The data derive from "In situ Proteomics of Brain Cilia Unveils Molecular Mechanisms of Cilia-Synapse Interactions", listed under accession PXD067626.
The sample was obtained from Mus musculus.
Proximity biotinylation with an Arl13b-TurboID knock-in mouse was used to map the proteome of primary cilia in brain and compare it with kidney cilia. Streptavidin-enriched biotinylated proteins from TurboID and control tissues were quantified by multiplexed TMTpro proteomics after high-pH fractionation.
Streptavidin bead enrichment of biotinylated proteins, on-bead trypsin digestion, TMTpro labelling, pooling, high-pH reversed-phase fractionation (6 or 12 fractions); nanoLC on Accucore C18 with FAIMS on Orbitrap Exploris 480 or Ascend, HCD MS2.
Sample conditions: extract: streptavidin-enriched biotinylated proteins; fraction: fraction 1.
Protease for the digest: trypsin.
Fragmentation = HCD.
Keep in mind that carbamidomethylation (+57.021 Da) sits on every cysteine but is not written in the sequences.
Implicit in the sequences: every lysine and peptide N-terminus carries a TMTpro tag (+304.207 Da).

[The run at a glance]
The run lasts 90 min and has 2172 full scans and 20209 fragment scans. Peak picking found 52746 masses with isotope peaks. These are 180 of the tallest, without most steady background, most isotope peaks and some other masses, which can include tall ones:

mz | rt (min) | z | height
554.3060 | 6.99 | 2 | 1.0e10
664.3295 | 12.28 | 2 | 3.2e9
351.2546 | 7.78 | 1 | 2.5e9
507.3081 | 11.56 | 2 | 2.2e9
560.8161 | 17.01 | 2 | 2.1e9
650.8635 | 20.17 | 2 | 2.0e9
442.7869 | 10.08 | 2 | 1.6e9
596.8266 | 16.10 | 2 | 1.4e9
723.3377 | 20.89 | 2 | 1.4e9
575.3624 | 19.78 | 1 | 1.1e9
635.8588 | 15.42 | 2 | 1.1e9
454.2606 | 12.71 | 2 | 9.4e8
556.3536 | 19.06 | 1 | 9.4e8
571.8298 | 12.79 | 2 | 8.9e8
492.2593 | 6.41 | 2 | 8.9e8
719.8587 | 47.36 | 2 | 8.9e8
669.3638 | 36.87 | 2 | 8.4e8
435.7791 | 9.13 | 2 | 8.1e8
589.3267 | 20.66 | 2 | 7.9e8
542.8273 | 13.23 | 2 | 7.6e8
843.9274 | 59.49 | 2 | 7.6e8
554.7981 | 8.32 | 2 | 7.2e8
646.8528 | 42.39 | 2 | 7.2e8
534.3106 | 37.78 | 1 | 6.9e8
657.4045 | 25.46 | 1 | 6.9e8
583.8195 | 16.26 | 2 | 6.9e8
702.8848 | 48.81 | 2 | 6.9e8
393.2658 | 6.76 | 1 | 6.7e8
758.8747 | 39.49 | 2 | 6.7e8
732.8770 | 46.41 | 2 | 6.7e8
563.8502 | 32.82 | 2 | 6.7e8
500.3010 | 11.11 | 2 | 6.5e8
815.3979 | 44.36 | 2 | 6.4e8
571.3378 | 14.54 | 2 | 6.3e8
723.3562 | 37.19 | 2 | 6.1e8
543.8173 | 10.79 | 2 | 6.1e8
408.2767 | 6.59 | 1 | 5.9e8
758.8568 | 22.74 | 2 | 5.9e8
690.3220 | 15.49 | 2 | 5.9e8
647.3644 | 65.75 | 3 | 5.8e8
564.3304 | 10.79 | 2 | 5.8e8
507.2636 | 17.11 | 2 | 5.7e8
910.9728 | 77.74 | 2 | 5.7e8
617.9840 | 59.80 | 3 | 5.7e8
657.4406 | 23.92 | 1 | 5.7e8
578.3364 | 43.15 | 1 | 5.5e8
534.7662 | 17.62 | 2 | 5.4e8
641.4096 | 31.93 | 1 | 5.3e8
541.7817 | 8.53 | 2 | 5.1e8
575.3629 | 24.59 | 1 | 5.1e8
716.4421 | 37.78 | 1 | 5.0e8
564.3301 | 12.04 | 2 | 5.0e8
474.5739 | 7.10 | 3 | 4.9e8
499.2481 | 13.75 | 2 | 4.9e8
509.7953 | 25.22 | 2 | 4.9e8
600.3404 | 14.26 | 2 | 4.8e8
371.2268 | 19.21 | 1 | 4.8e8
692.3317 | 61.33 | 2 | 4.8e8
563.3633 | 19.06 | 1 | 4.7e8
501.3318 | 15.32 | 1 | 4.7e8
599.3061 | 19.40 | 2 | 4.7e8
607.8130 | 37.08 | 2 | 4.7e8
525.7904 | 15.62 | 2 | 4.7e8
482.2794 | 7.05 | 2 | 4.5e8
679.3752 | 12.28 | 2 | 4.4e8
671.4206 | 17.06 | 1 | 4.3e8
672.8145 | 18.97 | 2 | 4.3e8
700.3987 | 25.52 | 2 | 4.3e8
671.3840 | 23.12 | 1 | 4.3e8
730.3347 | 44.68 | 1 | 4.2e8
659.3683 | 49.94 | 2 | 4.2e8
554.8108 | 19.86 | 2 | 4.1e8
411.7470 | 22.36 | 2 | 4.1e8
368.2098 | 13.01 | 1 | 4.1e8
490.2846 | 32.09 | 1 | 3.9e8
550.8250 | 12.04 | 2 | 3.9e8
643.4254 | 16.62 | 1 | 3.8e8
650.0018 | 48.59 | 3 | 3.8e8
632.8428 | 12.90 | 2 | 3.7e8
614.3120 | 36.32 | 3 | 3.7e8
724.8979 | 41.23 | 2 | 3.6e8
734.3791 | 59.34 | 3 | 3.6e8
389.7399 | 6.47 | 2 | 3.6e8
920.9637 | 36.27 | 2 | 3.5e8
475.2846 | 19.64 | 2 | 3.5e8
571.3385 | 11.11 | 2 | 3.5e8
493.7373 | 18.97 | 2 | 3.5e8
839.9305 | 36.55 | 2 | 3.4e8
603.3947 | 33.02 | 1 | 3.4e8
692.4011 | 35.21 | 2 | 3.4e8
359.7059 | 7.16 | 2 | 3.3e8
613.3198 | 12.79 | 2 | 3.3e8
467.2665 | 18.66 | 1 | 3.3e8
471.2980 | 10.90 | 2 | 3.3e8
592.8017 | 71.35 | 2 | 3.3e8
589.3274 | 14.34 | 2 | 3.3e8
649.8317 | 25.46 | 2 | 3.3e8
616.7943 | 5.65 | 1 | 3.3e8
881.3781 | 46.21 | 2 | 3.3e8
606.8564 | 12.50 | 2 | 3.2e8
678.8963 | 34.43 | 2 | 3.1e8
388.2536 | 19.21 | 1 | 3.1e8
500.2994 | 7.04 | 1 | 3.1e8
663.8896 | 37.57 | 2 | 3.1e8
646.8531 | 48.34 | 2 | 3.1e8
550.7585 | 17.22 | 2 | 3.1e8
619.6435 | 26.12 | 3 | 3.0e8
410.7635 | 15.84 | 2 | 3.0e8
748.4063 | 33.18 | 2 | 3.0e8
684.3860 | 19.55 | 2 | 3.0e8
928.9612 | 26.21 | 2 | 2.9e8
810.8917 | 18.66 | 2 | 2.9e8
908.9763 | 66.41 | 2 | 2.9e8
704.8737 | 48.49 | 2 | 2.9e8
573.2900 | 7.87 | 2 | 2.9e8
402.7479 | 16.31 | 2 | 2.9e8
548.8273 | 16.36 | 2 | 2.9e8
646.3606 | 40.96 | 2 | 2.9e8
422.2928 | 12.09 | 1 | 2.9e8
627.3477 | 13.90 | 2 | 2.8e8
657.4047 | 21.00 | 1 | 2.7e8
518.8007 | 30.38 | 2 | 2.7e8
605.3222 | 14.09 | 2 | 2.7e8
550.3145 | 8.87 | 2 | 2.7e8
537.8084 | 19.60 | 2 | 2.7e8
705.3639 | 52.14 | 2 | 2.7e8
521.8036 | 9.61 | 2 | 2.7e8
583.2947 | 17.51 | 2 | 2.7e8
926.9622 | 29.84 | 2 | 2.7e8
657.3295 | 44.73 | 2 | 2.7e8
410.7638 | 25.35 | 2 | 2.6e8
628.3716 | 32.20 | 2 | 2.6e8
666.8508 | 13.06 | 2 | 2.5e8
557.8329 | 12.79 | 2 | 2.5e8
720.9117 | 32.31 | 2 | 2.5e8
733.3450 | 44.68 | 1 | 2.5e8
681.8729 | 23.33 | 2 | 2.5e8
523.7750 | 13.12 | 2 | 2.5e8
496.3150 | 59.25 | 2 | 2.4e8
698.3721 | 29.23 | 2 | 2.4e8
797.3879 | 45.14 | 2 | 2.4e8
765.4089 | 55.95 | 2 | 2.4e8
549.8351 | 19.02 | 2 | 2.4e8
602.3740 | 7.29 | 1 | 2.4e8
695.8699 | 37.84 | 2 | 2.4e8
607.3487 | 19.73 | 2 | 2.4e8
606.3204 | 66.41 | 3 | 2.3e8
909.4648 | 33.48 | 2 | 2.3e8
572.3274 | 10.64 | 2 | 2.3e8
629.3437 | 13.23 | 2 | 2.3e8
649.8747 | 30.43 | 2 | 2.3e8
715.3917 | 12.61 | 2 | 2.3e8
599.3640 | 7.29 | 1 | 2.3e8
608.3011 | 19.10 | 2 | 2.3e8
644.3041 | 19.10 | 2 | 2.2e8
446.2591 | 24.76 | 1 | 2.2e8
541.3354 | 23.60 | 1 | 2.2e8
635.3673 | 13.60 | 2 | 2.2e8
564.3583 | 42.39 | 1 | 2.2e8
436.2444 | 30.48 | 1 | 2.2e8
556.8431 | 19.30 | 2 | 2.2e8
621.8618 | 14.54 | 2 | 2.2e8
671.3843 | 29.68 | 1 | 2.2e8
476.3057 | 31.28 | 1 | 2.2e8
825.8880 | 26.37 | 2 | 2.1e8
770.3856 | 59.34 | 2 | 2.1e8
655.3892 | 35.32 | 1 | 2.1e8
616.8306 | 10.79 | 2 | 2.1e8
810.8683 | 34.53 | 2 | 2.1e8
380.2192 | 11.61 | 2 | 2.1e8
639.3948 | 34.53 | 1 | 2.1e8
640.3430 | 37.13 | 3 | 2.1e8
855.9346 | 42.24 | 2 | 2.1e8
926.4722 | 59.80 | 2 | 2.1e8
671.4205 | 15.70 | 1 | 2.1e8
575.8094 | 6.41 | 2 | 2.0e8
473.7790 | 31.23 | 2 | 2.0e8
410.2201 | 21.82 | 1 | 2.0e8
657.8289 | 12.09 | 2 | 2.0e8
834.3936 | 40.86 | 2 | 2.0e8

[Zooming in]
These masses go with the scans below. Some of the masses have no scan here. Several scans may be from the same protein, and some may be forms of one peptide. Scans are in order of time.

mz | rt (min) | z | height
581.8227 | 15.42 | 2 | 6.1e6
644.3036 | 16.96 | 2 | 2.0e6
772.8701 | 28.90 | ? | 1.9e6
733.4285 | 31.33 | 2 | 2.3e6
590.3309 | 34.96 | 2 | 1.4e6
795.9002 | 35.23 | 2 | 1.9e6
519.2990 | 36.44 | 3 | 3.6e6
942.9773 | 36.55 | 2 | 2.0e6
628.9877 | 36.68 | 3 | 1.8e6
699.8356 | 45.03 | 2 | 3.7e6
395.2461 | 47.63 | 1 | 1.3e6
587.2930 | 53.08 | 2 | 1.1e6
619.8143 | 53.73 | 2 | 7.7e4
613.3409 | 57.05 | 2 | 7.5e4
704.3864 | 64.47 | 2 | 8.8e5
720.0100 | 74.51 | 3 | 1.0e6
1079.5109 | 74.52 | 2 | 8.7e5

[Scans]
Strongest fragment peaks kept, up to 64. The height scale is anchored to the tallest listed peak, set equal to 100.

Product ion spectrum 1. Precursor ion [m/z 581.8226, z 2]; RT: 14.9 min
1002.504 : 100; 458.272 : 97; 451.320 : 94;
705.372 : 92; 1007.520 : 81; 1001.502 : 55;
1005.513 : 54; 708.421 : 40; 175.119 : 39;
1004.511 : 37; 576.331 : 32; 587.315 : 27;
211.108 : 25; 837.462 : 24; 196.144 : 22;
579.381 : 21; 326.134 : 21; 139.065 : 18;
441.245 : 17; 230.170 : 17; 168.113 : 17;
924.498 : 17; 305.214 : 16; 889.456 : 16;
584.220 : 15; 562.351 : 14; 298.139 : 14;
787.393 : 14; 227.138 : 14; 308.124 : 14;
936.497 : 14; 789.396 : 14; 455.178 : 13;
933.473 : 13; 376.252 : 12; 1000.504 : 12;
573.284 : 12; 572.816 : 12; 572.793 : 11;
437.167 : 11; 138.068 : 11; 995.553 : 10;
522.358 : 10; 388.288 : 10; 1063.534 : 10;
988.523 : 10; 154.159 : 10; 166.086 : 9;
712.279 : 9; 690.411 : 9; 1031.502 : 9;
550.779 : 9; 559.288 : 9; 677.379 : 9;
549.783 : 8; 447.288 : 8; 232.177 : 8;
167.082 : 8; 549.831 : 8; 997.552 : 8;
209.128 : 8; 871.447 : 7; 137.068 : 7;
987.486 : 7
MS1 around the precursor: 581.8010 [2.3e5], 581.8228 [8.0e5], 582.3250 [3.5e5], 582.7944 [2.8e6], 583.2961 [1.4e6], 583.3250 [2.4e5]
Explained peaks: 175.119 = y1 +R, 458.272 = y4 +PSV, 587.315 = y5 +E, 787.393 = y7 +AE, 376.252 = b1 +A, 447.288 = b2 +A, 576.331 = b3 +E, 705.372 = b4 +E, 889.456 = b6 +PS, 988.523 = b7 +V, 441.245 = y4-NH3, 871.447 = b6-H2O, 677.379 = a4, 572.816 = precursor-H2O^2+, 305.214 = intact tag
Top candidate: AAEEPSVR
Match confidence: 99%
Source protein: Sepiapterin reductase (Spr, Q64105)

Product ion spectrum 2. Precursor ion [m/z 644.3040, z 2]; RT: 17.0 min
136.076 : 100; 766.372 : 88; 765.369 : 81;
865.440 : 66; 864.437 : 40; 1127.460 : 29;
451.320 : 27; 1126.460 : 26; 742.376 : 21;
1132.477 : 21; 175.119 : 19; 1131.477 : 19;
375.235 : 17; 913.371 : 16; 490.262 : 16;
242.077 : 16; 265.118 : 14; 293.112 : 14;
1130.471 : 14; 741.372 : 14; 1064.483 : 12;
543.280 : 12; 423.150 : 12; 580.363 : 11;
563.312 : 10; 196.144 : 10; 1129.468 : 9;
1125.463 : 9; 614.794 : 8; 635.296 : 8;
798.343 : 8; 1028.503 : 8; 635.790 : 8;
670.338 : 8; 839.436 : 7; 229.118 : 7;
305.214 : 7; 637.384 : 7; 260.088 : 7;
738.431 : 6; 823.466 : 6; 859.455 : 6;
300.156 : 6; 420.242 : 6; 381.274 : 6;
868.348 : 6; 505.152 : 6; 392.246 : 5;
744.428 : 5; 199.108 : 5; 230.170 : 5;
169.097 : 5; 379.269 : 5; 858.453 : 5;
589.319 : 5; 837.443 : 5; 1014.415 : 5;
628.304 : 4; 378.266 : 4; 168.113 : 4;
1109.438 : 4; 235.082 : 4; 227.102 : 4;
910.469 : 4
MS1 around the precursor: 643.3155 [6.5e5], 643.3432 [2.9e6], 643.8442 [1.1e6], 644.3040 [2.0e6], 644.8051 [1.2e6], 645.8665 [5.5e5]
Explained peaks: 175.119 = y1 +R, 375.235 = y3 +TV, 490.262 = y4 +D, 798.343 = b4, 913.371 = b5 +D, 1014.415 = b6 +T, 635.296 = precursor-H2O^2+, 635.790 = precursor-NH3^2+, 305.214 = intact tag
Top candidate: CSMDDTVR
Match confidence: 65%
Source protein: WD repeat-containing protein 1 (Wdr1, O88342), if the peptide is right

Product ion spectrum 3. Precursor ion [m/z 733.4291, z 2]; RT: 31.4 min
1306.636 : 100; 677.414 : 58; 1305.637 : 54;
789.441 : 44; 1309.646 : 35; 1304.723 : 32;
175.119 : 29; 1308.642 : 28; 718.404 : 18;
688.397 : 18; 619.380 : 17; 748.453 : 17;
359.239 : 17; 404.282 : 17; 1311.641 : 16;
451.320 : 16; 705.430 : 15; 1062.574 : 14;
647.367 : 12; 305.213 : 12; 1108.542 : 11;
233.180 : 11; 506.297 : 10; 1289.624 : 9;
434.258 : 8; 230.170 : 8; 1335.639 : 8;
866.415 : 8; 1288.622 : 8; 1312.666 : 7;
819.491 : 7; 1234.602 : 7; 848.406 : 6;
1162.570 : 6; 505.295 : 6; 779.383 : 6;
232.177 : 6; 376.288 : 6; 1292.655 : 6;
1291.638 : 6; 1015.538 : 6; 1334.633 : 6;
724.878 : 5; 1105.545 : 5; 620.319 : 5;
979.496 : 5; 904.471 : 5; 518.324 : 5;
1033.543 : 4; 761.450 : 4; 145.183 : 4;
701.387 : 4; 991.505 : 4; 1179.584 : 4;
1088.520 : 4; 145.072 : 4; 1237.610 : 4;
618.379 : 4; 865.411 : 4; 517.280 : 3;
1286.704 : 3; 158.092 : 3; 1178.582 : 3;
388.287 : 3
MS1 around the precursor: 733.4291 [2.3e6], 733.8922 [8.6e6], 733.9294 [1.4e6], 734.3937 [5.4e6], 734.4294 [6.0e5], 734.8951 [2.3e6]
Explained peaks: 451.320 = y1 +K, 677.414 = y3 +PE, 748.453 = y4 +A, 819.491 = y5 +A, 1062.574 = y7 +NE, 404.282 = b1 +V, 518.324 = b2 +N, 647.367 = b3 +E, 718.404 = b4 +A, 789.441 = b5 +A, 1015.538 = b7 +PE, 376.288 = a1, 761.450 = a5, 305.213 = intact tag
Top candidate: VNEAAPEK
Match confidence: 99%
Source protein: E3 ubiquitin-protein ligase UBR4 (Ubr4, A2AN08)

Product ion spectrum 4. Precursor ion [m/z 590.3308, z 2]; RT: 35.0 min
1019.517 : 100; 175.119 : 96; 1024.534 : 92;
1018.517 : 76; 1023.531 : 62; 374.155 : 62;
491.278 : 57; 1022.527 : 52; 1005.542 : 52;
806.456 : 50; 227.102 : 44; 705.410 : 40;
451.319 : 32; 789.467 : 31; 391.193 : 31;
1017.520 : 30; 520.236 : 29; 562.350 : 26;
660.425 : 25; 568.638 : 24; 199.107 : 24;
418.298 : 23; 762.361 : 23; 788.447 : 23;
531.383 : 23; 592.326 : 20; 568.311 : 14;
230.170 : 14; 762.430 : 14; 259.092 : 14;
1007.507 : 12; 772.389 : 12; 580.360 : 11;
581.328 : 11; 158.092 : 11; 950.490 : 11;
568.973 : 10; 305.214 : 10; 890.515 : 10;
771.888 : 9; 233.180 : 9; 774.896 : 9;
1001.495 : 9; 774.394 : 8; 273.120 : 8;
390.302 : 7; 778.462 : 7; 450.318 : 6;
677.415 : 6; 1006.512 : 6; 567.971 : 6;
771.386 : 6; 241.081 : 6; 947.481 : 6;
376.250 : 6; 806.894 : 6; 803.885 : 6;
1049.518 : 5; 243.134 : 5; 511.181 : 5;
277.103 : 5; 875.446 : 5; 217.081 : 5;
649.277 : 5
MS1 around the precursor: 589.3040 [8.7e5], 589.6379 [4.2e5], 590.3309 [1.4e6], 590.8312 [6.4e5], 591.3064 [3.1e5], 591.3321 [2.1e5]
Explained peaks: 175.119 = y1 +R, 391.193 = y3 +TD, 520.236 = y4 +E, 649.277 = y5 +E, 762.361 = y6 +I, 418.298 = b1 +L, 531.383 = b2 +I, 660.425 = b3 +E, 789.467 = b4 +E, 890.515 = b5 +T, 1005.542 = b6 +D, 158.092 = y1-NH3, 273.120 = y2-NH3, 390.302 = a1, 581.328 = precursor-H2O^2+, 305.214 = intact tag
Top candidate: LIEETDR
Match confidence: 99%
Source protein: Bridge-like lipid transfer protein family member 2 (Bltp2, Q5SYL3)

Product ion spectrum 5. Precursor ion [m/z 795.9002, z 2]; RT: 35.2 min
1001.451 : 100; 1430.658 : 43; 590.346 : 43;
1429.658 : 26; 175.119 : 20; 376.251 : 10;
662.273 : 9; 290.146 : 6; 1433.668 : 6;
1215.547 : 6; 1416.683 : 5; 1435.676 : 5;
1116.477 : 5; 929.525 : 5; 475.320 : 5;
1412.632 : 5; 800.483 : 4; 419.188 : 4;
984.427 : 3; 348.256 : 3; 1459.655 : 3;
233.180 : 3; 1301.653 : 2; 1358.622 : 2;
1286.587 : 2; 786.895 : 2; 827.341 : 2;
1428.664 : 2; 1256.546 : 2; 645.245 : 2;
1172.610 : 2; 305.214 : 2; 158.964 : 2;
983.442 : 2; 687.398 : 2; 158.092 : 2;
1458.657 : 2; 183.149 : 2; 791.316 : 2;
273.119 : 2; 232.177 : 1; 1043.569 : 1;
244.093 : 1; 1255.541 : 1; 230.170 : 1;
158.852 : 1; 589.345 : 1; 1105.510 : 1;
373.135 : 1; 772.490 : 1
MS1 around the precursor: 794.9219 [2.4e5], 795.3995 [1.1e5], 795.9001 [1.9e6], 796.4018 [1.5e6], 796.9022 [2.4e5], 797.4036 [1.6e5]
Explained peaks: 175.119 = y1 +R, 290.146 = y2 +D, 419.188 = y3 +E, 662.273 = y5 +NE, 791.316 = y6 +E, 1001.451 = y8 +PI, 1116.477 = y9 +D, 1215.547 = y10 +V, 376.251 = b1 +A, 475.320 = b2 +V, 590.346 = b3 +D, 687.398 = b4 +P, 800.483 = b5 +I, 929.525 = b6 +E, 1043.569 = b7 +N, 1172.610 = b8 +E, 1301.653 = b9 +E, 1416.683 = b10 +D, 158.092 = y1-NH3, 273.119 = y2-NH3, 645.245 = y5-NH3, 983.442 = y8-H2O, 984.427 = y8-NH3, 348.256 = a1, 772.490 = a5, 786.895 = precursor-H2O^2+, 244.093 = int(EN), 373.135 = int(ENE), 305.214 = intact tag
Top candidate: AVDPIENEEDR
Match confidence: 99%
Source protein: E3 ubiquitin-protein ligase UBR4 (Ubr4, A2AN08)

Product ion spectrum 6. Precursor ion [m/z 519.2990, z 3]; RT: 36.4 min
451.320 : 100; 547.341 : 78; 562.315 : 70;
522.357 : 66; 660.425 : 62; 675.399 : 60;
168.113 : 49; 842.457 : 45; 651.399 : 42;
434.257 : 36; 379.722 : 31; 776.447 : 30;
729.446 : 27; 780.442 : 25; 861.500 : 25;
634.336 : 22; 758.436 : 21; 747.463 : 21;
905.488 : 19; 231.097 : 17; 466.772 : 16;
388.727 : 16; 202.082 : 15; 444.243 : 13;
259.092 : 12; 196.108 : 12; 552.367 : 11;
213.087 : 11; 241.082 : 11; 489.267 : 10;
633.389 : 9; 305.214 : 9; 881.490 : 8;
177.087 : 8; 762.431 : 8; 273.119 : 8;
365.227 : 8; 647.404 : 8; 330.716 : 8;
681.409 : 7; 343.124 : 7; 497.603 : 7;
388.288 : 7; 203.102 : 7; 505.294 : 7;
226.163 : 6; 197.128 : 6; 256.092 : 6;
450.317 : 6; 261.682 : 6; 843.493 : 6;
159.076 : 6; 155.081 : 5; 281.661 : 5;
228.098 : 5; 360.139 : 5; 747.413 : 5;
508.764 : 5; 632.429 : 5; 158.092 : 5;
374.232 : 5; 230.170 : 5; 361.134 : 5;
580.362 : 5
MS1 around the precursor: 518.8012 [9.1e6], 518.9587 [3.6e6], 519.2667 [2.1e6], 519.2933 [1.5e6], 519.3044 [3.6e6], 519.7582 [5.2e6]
Explained peaks: 451.320 = y1 +K, 226.163 = y1^2+, 522.357 = y2 +A, 261.682 = y2^2+, 651.399 = y3 +E, 780.442 = y4 +E, 881.490 = y5 +T, 434.257 = b1 +E, 562.315 = b2 +Q, 675.399 = b3 +L, 776.447 = b4 +T, 905.488 = b5 +E, 633.389 = y3-H2O, 762.431 = y4-H2O, 758.436 = b4-H2O, 647.404 = a3, 203.102 = int(TE-CO), 213.087 = int(TE-H2O), 231.097 = int(TE), 241.082 = int(EE-H2O), 259.092 = int(EE), 360.139 = int(TEE), 305.214 = intact tag
Top candidate: EQLTEEAK
Match confidence: 99%
Source protein: DnaJ homolog subfamily B member 11 (Dnajb11, Q99KV1)

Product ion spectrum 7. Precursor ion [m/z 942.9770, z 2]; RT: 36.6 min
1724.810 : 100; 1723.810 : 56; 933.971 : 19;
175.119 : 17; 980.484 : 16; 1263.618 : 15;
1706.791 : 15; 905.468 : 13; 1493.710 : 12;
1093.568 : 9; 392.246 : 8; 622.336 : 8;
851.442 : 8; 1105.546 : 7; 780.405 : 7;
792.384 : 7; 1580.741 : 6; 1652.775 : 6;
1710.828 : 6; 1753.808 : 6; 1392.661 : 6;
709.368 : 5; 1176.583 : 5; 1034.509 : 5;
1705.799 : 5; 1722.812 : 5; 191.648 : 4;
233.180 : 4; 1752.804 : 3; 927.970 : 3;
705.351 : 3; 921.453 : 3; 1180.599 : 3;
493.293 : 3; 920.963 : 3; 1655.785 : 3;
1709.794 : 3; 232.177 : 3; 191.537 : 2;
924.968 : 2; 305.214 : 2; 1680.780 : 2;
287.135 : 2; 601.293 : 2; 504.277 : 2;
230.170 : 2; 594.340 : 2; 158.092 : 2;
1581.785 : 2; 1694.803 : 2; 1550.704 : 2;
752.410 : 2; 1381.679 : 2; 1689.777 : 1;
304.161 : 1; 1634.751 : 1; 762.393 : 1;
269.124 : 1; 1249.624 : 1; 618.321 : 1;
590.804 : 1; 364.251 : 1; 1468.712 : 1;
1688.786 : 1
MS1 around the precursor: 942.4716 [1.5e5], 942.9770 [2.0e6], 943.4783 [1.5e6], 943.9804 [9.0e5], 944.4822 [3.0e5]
Explained peaks: 175.119 = y1 +R, 304.161 = y2 +E, 504.277 = y4 +SL, 618.321 = y5 +N, 705.351 = y6 +S, 792.384 = y7 +S, 905.468 = y8 +I, 1034.509 = y9 +E, 1105.546 = y10 +A, 1176.583 = y11 +A, 1263.618 = y12 +S, 1392.661 = y13 +E, 1493.710 = y14 +T, 392.246 = b1 +S, 493.293 = b2 +T, 622.336 = b3 +E, 709.368 = b4 +S, 780.405 = b5 +A, 851.442 = b6 +A, 980.484 = b7 +E, 1093.568 = b8 +I, 1180.599 = b9 +S, 1381.679 = b11 +SN, 1468.712 = b12 +S, 1581.785 = b13 +L, 1710.828 = b14 +E, 158.092 = y1-NH3, 287.135 = y2-NH3, 601.293 = y5-NH3, 762.393 = b5-H2O, 1249.624 = b10-H2O, 364.251 = a1, 594.340 = a3, 752.410 = a5, 933.971 = precursor-H2O^2+, 305.214 = intact tag
Top candidate: STESAAEISSNSLER
Match confidence: 99%
Source protein: E3 ubiquitin-protein ligase UBR4 (Ubr4, A2AN08)

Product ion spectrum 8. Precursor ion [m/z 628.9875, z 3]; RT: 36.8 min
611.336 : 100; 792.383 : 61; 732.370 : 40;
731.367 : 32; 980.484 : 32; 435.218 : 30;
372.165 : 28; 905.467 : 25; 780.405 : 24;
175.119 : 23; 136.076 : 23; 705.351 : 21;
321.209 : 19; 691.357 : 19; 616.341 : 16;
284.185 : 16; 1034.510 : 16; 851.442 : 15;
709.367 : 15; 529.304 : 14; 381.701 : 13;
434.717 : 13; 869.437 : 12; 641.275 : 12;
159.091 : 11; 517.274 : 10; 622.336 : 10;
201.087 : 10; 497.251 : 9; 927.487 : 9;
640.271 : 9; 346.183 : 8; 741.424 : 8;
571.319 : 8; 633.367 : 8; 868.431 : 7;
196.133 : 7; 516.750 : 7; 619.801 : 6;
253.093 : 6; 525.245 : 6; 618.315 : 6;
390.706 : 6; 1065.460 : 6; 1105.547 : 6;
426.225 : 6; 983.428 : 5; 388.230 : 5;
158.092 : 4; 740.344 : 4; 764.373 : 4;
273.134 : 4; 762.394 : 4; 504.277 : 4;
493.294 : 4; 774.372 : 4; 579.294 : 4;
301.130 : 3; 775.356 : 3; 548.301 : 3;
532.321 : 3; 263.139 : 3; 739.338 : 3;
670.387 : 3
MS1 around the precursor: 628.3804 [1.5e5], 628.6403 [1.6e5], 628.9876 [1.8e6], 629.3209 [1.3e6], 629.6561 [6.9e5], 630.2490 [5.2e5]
Same neutral mass as scan 7, in a different charge state and at about the same time. The peaks in common include scan 7's y1, y4, y5, y6, y7, y8, y9 and y10.
Explained peaks: 175.119 = y1 +R, 504.277 = y4 +SLE, 618.315 = y5 +N, 705.351 = y6 +S, 792.383 = y7 +S, 905.467 = y8 +I, 1034.510 = y9 +E, 1105.547 = y10 +A, 493.294 = b2 +ST, 622.336 = b3 +E, 709.367 = b4 +S, 780.405 = b5 +A, 851.442 = b6 +A, 980.484 = b7 +E, 158.092 = y1-NH3, 774.372 = y7-H2O, 775.356 = y7-NH3, 691.357 = b4-H2O, 762.394 = b5-H2O
Top candidate: STESAAEISSNSLER
Match confidence: 99%
Source protein: E3 ubiquitin-protein ligase UBR4 (Ubr4, A2AN08)

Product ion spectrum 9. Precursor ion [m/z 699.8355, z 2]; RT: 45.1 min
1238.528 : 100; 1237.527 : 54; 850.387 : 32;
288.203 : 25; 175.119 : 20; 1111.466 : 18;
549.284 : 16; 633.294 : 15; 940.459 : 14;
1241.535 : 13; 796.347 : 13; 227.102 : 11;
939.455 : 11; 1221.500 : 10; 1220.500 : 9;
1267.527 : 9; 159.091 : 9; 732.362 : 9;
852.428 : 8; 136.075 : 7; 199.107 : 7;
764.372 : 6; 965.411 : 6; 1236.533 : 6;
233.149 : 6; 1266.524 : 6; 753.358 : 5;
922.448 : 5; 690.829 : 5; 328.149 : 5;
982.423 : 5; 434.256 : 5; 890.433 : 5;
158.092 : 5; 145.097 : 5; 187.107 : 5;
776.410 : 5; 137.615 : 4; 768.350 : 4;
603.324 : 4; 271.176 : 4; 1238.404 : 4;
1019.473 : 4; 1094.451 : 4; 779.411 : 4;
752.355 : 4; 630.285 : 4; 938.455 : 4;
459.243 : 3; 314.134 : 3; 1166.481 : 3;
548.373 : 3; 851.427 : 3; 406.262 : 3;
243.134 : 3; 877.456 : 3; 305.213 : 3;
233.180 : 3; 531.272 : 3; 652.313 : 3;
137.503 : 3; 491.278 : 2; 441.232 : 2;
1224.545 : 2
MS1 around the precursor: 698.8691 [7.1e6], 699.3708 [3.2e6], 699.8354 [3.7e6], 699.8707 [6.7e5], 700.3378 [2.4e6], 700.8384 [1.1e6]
Explained peaks: 175.119 = y1 +R, 288.203 = y2 +L, 603.324 = y4 +WE, 850.387 = y6 +SC, 965.411 = y7 +D, 434.256 = b1 +E, 549.284 = b2 +D, 796.347 = b4 +SC, 982.423 = b5 +W, 1111.466 = b6 +E, 1224.545 = b7 +L, 158.092 = y1-NH3, 271.176 = y2-NH3, 531.272 = b2-H2O, 406.262 = a1, 768.350 = a4, 690.829 = precursor-H2O^2+, 159.091 = imm(W), 305.213 = intact tag
Top candidate: EDSCWELR
Match confidence: 99%
Source protein: E3 ubiquitin-protein ligase UBR4 (Ubr4, A2AN08)

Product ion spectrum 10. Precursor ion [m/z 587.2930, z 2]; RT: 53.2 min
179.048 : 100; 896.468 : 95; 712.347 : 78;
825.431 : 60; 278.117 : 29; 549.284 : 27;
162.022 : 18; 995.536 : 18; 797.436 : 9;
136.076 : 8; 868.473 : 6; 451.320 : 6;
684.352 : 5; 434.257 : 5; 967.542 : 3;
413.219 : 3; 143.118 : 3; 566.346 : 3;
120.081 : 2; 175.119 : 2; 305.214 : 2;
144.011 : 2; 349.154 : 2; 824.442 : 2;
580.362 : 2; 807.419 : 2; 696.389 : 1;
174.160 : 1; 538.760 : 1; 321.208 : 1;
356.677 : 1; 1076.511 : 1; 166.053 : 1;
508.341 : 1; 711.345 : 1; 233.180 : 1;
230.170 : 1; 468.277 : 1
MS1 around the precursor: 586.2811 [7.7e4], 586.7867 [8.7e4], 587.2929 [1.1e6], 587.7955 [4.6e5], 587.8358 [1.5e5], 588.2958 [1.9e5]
Explained peaks: 179.048 = y1 +C, 278.117 = y2 +V, 349.154 = y3 +A, 434.257 = b1 +E, 549.284 = b2 +D, 712.347 = b3 +Y, 825.431 = b4 +L, 896.468 = b5 +A, 995.536 = b6 +V, 807.419 = b4-H2O, 684.352 = a3, 797.436 = a4, 868.473 = a5, 967.542 = a6, 136.076 = imm(Y), 305.214 = intact tag
Top candidate: EDYLAVC
Match confidence: 99%
Source protein: E3 ubiquitin-protein ligase UBR4 (Ubr4, A2AN08)

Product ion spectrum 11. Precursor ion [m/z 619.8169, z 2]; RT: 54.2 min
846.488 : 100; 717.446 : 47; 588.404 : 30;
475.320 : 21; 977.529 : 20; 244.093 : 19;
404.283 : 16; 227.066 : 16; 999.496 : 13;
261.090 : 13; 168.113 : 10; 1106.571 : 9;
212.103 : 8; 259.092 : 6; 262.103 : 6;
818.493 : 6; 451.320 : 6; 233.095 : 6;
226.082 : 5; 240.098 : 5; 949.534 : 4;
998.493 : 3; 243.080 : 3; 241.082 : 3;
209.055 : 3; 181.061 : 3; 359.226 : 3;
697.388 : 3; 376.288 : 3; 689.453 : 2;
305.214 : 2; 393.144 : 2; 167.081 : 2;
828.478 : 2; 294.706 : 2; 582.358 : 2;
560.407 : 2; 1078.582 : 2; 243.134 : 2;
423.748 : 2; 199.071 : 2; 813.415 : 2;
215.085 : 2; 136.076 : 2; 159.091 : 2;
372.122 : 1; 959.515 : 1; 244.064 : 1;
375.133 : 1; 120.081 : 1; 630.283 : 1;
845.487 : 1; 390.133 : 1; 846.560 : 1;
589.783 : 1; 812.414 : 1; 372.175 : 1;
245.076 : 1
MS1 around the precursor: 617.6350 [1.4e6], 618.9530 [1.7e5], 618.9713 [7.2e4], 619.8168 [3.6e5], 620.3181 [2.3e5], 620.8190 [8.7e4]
Explained peaks: 262.103 = y2 +EN, 393.144 = y3 +M, 404.283 = b1 +V, 475.320 = b2 +A, 588.404 = b3 +L, 717.446 = b4 +E, 846.488 = b5 +E, 977.529 = b6 +M, 1106.571 = b7 +E, 244.093 = y2-H2O, 245.076 = y2-NH3, 375.133 = y3-H2O, 828.478 = b5-H2O, 959.515 = b6-H2O, 376.288 = a1, 560.407 = a3, 689.453 = a4, 818.493 = a5, 949.534 = a6, 1078.582 = a7, 233.095 = int(EM-CO), 241.082 = int(EE-H2O), 243.080 = int(EM-H2O), 243.134 = int(LE), 259.092 = int(EE), 261.090 = int(EM), 372.122 = int(EEM-H2O), 372.175 = int(LEE), 390.133 = int(EEM), 305.214 = intact tag
Top candidate: VALEEMEN
Match confidence: 99%
Source protein: E3 ubiquitin-protein ligase UBR4 (Ubr4, A2AN08)

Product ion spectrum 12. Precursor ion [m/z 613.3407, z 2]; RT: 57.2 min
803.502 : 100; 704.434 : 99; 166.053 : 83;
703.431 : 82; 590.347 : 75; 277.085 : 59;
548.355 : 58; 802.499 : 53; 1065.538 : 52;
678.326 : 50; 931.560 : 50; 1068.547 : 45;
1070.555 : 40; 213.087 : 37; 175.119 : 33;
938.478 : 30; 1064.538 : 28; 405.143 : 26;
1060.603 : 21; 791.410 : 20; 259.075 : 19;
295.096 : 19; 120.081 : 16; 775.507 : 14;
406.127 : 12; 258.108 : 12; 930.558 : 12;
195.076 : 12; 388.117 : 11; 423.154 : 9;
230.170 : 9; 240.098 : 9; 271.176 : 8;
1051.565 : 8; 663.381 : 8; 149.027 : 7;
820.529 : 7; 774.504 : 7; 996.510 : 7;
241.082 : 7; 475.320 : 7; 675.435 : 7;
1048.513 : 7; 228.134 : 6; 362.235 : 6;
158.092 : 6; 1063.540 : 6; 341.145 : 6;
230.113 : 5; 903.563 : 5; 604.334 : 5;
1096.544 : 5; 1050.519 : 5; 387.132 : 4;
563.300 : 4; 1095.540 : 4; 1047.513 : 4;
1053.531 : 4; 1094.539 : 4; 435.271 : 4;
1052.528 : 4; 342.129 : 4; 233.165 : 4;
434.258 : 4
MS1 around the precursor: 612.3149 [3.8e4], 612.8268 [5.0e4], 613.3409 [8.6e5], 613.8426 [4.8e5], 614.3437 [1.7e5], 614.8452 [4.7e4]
Explained peaks: 175.119 = y1 +R, 435.271 = y3 +FI, 548.355 = y4 +I, 663.381 = y5 +D, 434.258 = b1 +E, 563.300 = b2 +E, 678.326 = b3 +D, 791.410 = b4 +I, 938.478 = b5 +F, 1051.565 = b6 +I, 158.092 = y1-NH3, 271.176 = y2-NH3, 604.334 = precursor-H2O^2+, 120.081 = imm(F)
Top candidate: EEDIFIR
Match confidence: 50%
Next best: EEDLFLR - 50%
Source protein: Lebercilin (Lca5, Q80ST9) (or a close relative)

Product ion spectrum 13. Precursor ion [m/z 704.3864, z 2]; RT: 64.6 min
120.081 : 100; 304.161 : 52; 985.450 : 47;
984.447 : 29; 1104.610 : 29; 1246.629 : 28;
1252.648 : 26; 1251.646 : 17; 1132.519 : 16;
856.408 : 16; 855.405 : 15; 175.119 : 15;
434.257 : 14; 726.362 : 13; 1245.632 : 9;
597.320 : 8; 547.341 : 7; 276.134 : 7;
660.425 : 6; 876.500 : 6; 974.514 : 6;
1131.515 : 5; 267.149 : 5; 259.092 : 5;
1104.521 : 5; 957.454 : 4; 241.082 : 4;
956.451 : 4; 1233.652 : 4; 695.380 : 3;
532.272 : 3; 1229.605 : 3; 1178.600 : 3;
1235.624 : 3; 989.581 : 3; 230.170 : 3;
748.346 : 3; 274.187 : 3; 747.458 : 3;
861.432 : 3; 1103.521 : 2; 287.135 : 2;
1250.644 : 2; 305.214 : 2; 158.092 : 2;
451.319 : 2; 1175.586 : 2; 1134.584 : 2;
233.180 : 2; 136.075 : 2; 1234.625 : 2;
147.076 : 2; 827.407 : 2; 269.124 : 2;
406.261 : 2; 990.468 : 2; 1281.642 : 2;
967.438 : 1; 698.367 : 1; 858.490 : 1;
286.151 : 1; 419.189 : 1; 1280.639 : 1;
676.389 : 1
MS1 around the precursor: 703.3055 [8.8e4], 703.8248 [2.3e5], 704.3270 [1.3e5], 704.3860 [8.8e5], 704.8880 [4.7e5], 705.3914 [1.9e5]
Explained peaks: 175.119 = y1 +R, 304.161 = y2 +E, 419.189 = y3 +D, 532.272 = y4 +L, 748.346 = y6 +SE, 861.432 = y7 +I, 974.514 = y8 +L, 434.257 = b1 +E, 547.341 = b2 +L, 660.425 = b3 +I, 747.458 = b4 +S, 876.500 = b5 +E, 989.581 = b6 +L, 1104.610 = b7 +D, 1233.652 = b8 +E, 158.092 = y1-NH3, 286.151 = y2-H2O, 287.135 = y2-NH3, 858.490 = b5-H2O, 406.261 = a1, 695.380 = precursor-H2O^2+, 305.214 = intact tag
Top candidate: ELISELDER
Match confidence: 99%
Source protein: Serine protease inhibitor A3K (Serpina3k, P07759)

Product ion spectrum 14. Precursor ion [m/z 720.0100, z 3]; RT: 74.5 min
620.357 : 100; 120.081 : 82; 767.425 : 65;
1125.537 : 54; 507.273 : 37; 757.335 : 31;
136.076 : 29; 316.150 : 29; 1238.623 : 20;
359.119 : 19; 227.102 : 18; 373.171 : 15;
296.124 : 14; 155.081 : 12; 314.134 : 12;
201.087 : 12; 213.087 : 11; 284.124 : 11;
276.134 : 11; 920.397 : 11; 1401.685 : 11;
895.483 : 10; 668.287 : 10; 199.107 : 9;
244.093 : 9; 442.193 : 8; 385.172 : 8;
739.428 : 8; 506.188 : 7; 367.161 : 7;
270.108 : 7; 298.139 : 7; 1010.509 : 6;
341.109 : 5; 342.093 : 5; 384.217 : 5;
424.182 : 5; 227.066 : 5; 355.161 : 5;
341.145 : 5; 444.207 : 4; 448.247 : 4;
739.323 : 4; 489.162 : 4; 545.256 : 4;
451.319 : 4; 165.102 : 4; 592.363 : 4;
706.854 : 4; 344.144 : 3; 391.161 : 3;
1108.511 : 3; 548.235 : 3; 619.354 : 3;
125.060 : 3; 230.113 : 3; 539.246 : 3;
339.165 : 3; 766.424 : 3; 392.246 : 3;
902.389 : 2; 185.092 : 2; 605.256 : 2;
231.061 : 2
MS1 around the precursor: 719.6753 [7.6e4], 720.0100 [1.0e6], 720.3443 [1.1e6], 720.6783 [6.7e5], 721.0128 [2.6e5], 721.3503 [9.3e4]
Explained peaks: 316.150 = y3 +PEA, 373.171 = y4 +G, 444.207 = y5 +A, 545.256 = y6 +T, 757.335 = y8 +PD, 920.397 = y9 +Y, 392.246 = b1 +S, 507.273 = b2 +D, 620.357 = b3 +L, 767.425 = b4 +F, 895.483 = b5 +Q, 1010.509 = b6 +D, 1125.537 = b7 +D, 1238.623 = b8 +L, 1401.685 = b9 +Y, 201.087 = y2-H2O, 298.139 = y3-H2O, 355.161 = y4-H2O, 739.323 = y8-H2O, 902.389 = y9-H2O, 1108.511 = b7-NH3, 592.363 = a3, 739.428 = a4, 155.081 = int(GP), 185.092 = int(PD-CO), 199.107 = int(PE-CO), 213.087 = int(PD), 227.102 = int(PE), 230.113 = int(TAG), 231.061 = int(DD), 244.093 = int(QD), 276.134 = int(FQ), 284.124 = int(GPE), 296.124 = int(PDT-H2O), 314.134 = int(PDT), 344.144 = int(DDL), 359.119 = int(QDD), 385.172 = int(PDTA), 391.161 = int(FQD), 442.193 = int(PDTAG), 506.188 = int(FQDD), 539.246 = int(PDTAGP), 120.081 = imm(F), 136.076 = imm(Y)
Top candidate: SDLFQDDLYPDTAGPEA
Match confidence: 99%
Source protein: Coronin-1B (Coro1b, Q9WUM3) (or a close relative)

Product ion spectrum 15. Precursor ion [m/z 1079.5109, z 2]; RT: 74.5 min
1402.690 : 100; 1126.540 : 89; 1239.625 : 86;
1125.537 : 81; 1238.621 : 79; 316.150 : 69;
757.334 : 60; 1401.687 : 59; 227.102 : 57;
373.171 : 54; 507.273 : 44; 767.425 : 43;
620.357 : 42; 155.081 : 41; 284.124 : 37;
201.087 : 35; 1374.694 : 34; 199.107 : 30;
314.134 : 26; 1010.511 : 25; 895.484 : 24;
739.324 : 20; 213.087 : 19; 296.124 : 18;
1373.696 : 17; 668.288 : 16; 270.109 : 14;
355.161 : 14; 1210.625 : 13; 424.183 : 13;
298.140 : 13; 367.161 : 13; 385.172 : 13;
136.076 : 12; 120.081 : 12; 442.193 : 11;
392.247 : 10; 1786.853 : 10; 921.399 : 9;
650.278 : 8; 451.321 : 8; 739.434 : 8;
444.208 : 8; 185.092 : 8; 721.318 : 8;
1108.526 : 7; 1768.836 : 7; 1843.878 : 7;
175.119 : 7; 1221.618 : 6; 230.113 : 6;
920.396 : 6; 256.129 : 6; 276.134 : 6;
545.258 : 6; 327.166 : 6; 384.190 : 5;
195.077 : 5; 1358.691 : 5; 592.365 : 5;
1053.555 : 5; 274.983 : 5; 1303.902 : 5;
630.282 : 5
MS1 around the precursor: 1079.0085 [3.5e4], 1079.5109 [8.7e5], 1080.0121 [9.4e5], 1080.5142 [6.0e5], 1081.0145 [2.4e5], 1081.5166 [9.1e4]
The same neutral mass as scan 14, at another charge and at about the same time. The peaks in common include scan 14's b8, b9, y3, y4, y5, y6, y8 and y9.
Explained peaks: 316.150 = y3 +PEA, 373.171 = y4 +G, 444.208 = y5 +A, 545.258 = y6 +T, 757.334 = y8 +PD, 920.396 = y9 +Y, 392.247 = b1 +S, 507.273 = b2 +D, 620.357 = b3 +L, 767.425 = b4 +F, 895.484 = b5 +Q, 1010.511 = b6 +D, 1125.537 = b7 +D, 1238.621 = b8 +L, 1401.687 = b9 +Y, 201.087 = y2-H2O, 298.140 = y3-H2O, 355.161 = y4-H2O, 739.324 = y8-H2O, 1768.836 = b13-NH3, 592.365 = a3, 739.434 = a4, 1210.625 = a8, 1373.696 = a9, 155.081 = int(GP), 185.092 = int(PD-CO), 199.107 = int(PE-CO), 213.087 = int(PD), 227.102 = int(PE), 230.113 = int(TAG), 276.134 = int(FQ), 284.124 = int(GPE), 296.124 = int(PDT-H2O), 314.134 = int(PDT), 327.166 = int(TAGP), 385.172 = int(PDTA), 442.193 = int(PDTAG), 120.081 = imm(F), 136.076 = imm(Y), 1126.540 = b7 isotope, 1239.625 = b8 isotope, 1402.690 = b9 isotope
Top candidate: SDLFQDDLYPDTAGPEA
Match confidence: 99%
Source protein: Coronin-1B (Coro1b, Q9WUM3) (or a close relative)

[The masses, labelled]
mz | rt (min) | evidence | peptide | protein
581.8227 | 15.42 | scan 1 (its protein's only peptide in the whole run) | AAEEPSVR | Spr (rests on one peptide)
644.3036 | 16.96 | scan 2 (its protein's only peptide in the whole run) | CSMDDTVR (uncertain) | Wdr1, if the peptide is right (rests on one peptide)
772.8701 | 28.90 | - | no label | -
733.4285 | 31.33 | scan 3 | VNEAAPEK | Ubr4
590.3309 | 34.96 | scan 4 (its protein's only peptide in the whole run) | LIEETDR | Bltp2 (rests on one peptide)
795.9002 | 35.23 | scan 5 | AVDPIENEEDR | Ubr4
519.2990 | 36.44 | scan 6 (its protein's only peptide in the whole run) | EQLTEEAK | Dnajb11 (rests on one peptide)
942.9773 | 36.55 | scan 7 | STESAAEISSNSLER | Ubr4
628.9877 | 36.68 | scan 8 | STESAAEISSNSLER | Ubr4
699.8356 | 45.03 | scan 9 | EDSCWELR | Ubr4
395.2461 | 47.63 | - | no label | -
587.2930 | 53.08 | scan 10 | EDYLAVC | Ubr4
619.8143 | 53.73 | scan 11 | VALEEMEN | Ubr4
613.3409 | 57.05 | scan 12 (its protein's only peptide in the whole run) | EEDIFIR (I or L uncertain) | Lca5 (or a close relative) (rests on one peptide)
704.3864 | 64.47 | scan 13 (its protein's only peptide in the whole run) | ELISELDER | Serpina3k (rests on one peptide)
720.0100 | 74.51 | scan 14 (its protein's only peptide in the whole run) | SDLFQDDLYPDTAGPEA | Coro1b (or a close relative) (rests on one peptide)
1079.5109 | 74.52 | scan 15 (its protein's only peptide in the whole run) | SDLFQDDLYPDTAGPEA | Coro1b (or a close relative) (rests on one peptide)

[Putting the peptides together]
- Scans 3, 5, 7, 8, 9, 10 and 11: 6 peptides of E3 ubiquitin-protein ligase UBR4 (Ubr4, A2AN08). These scans cover residues 1321-1335, 1962-1968, 3719-3729, 3764-3771, 3979-3986 and 4859-4866 of its 5180 residues.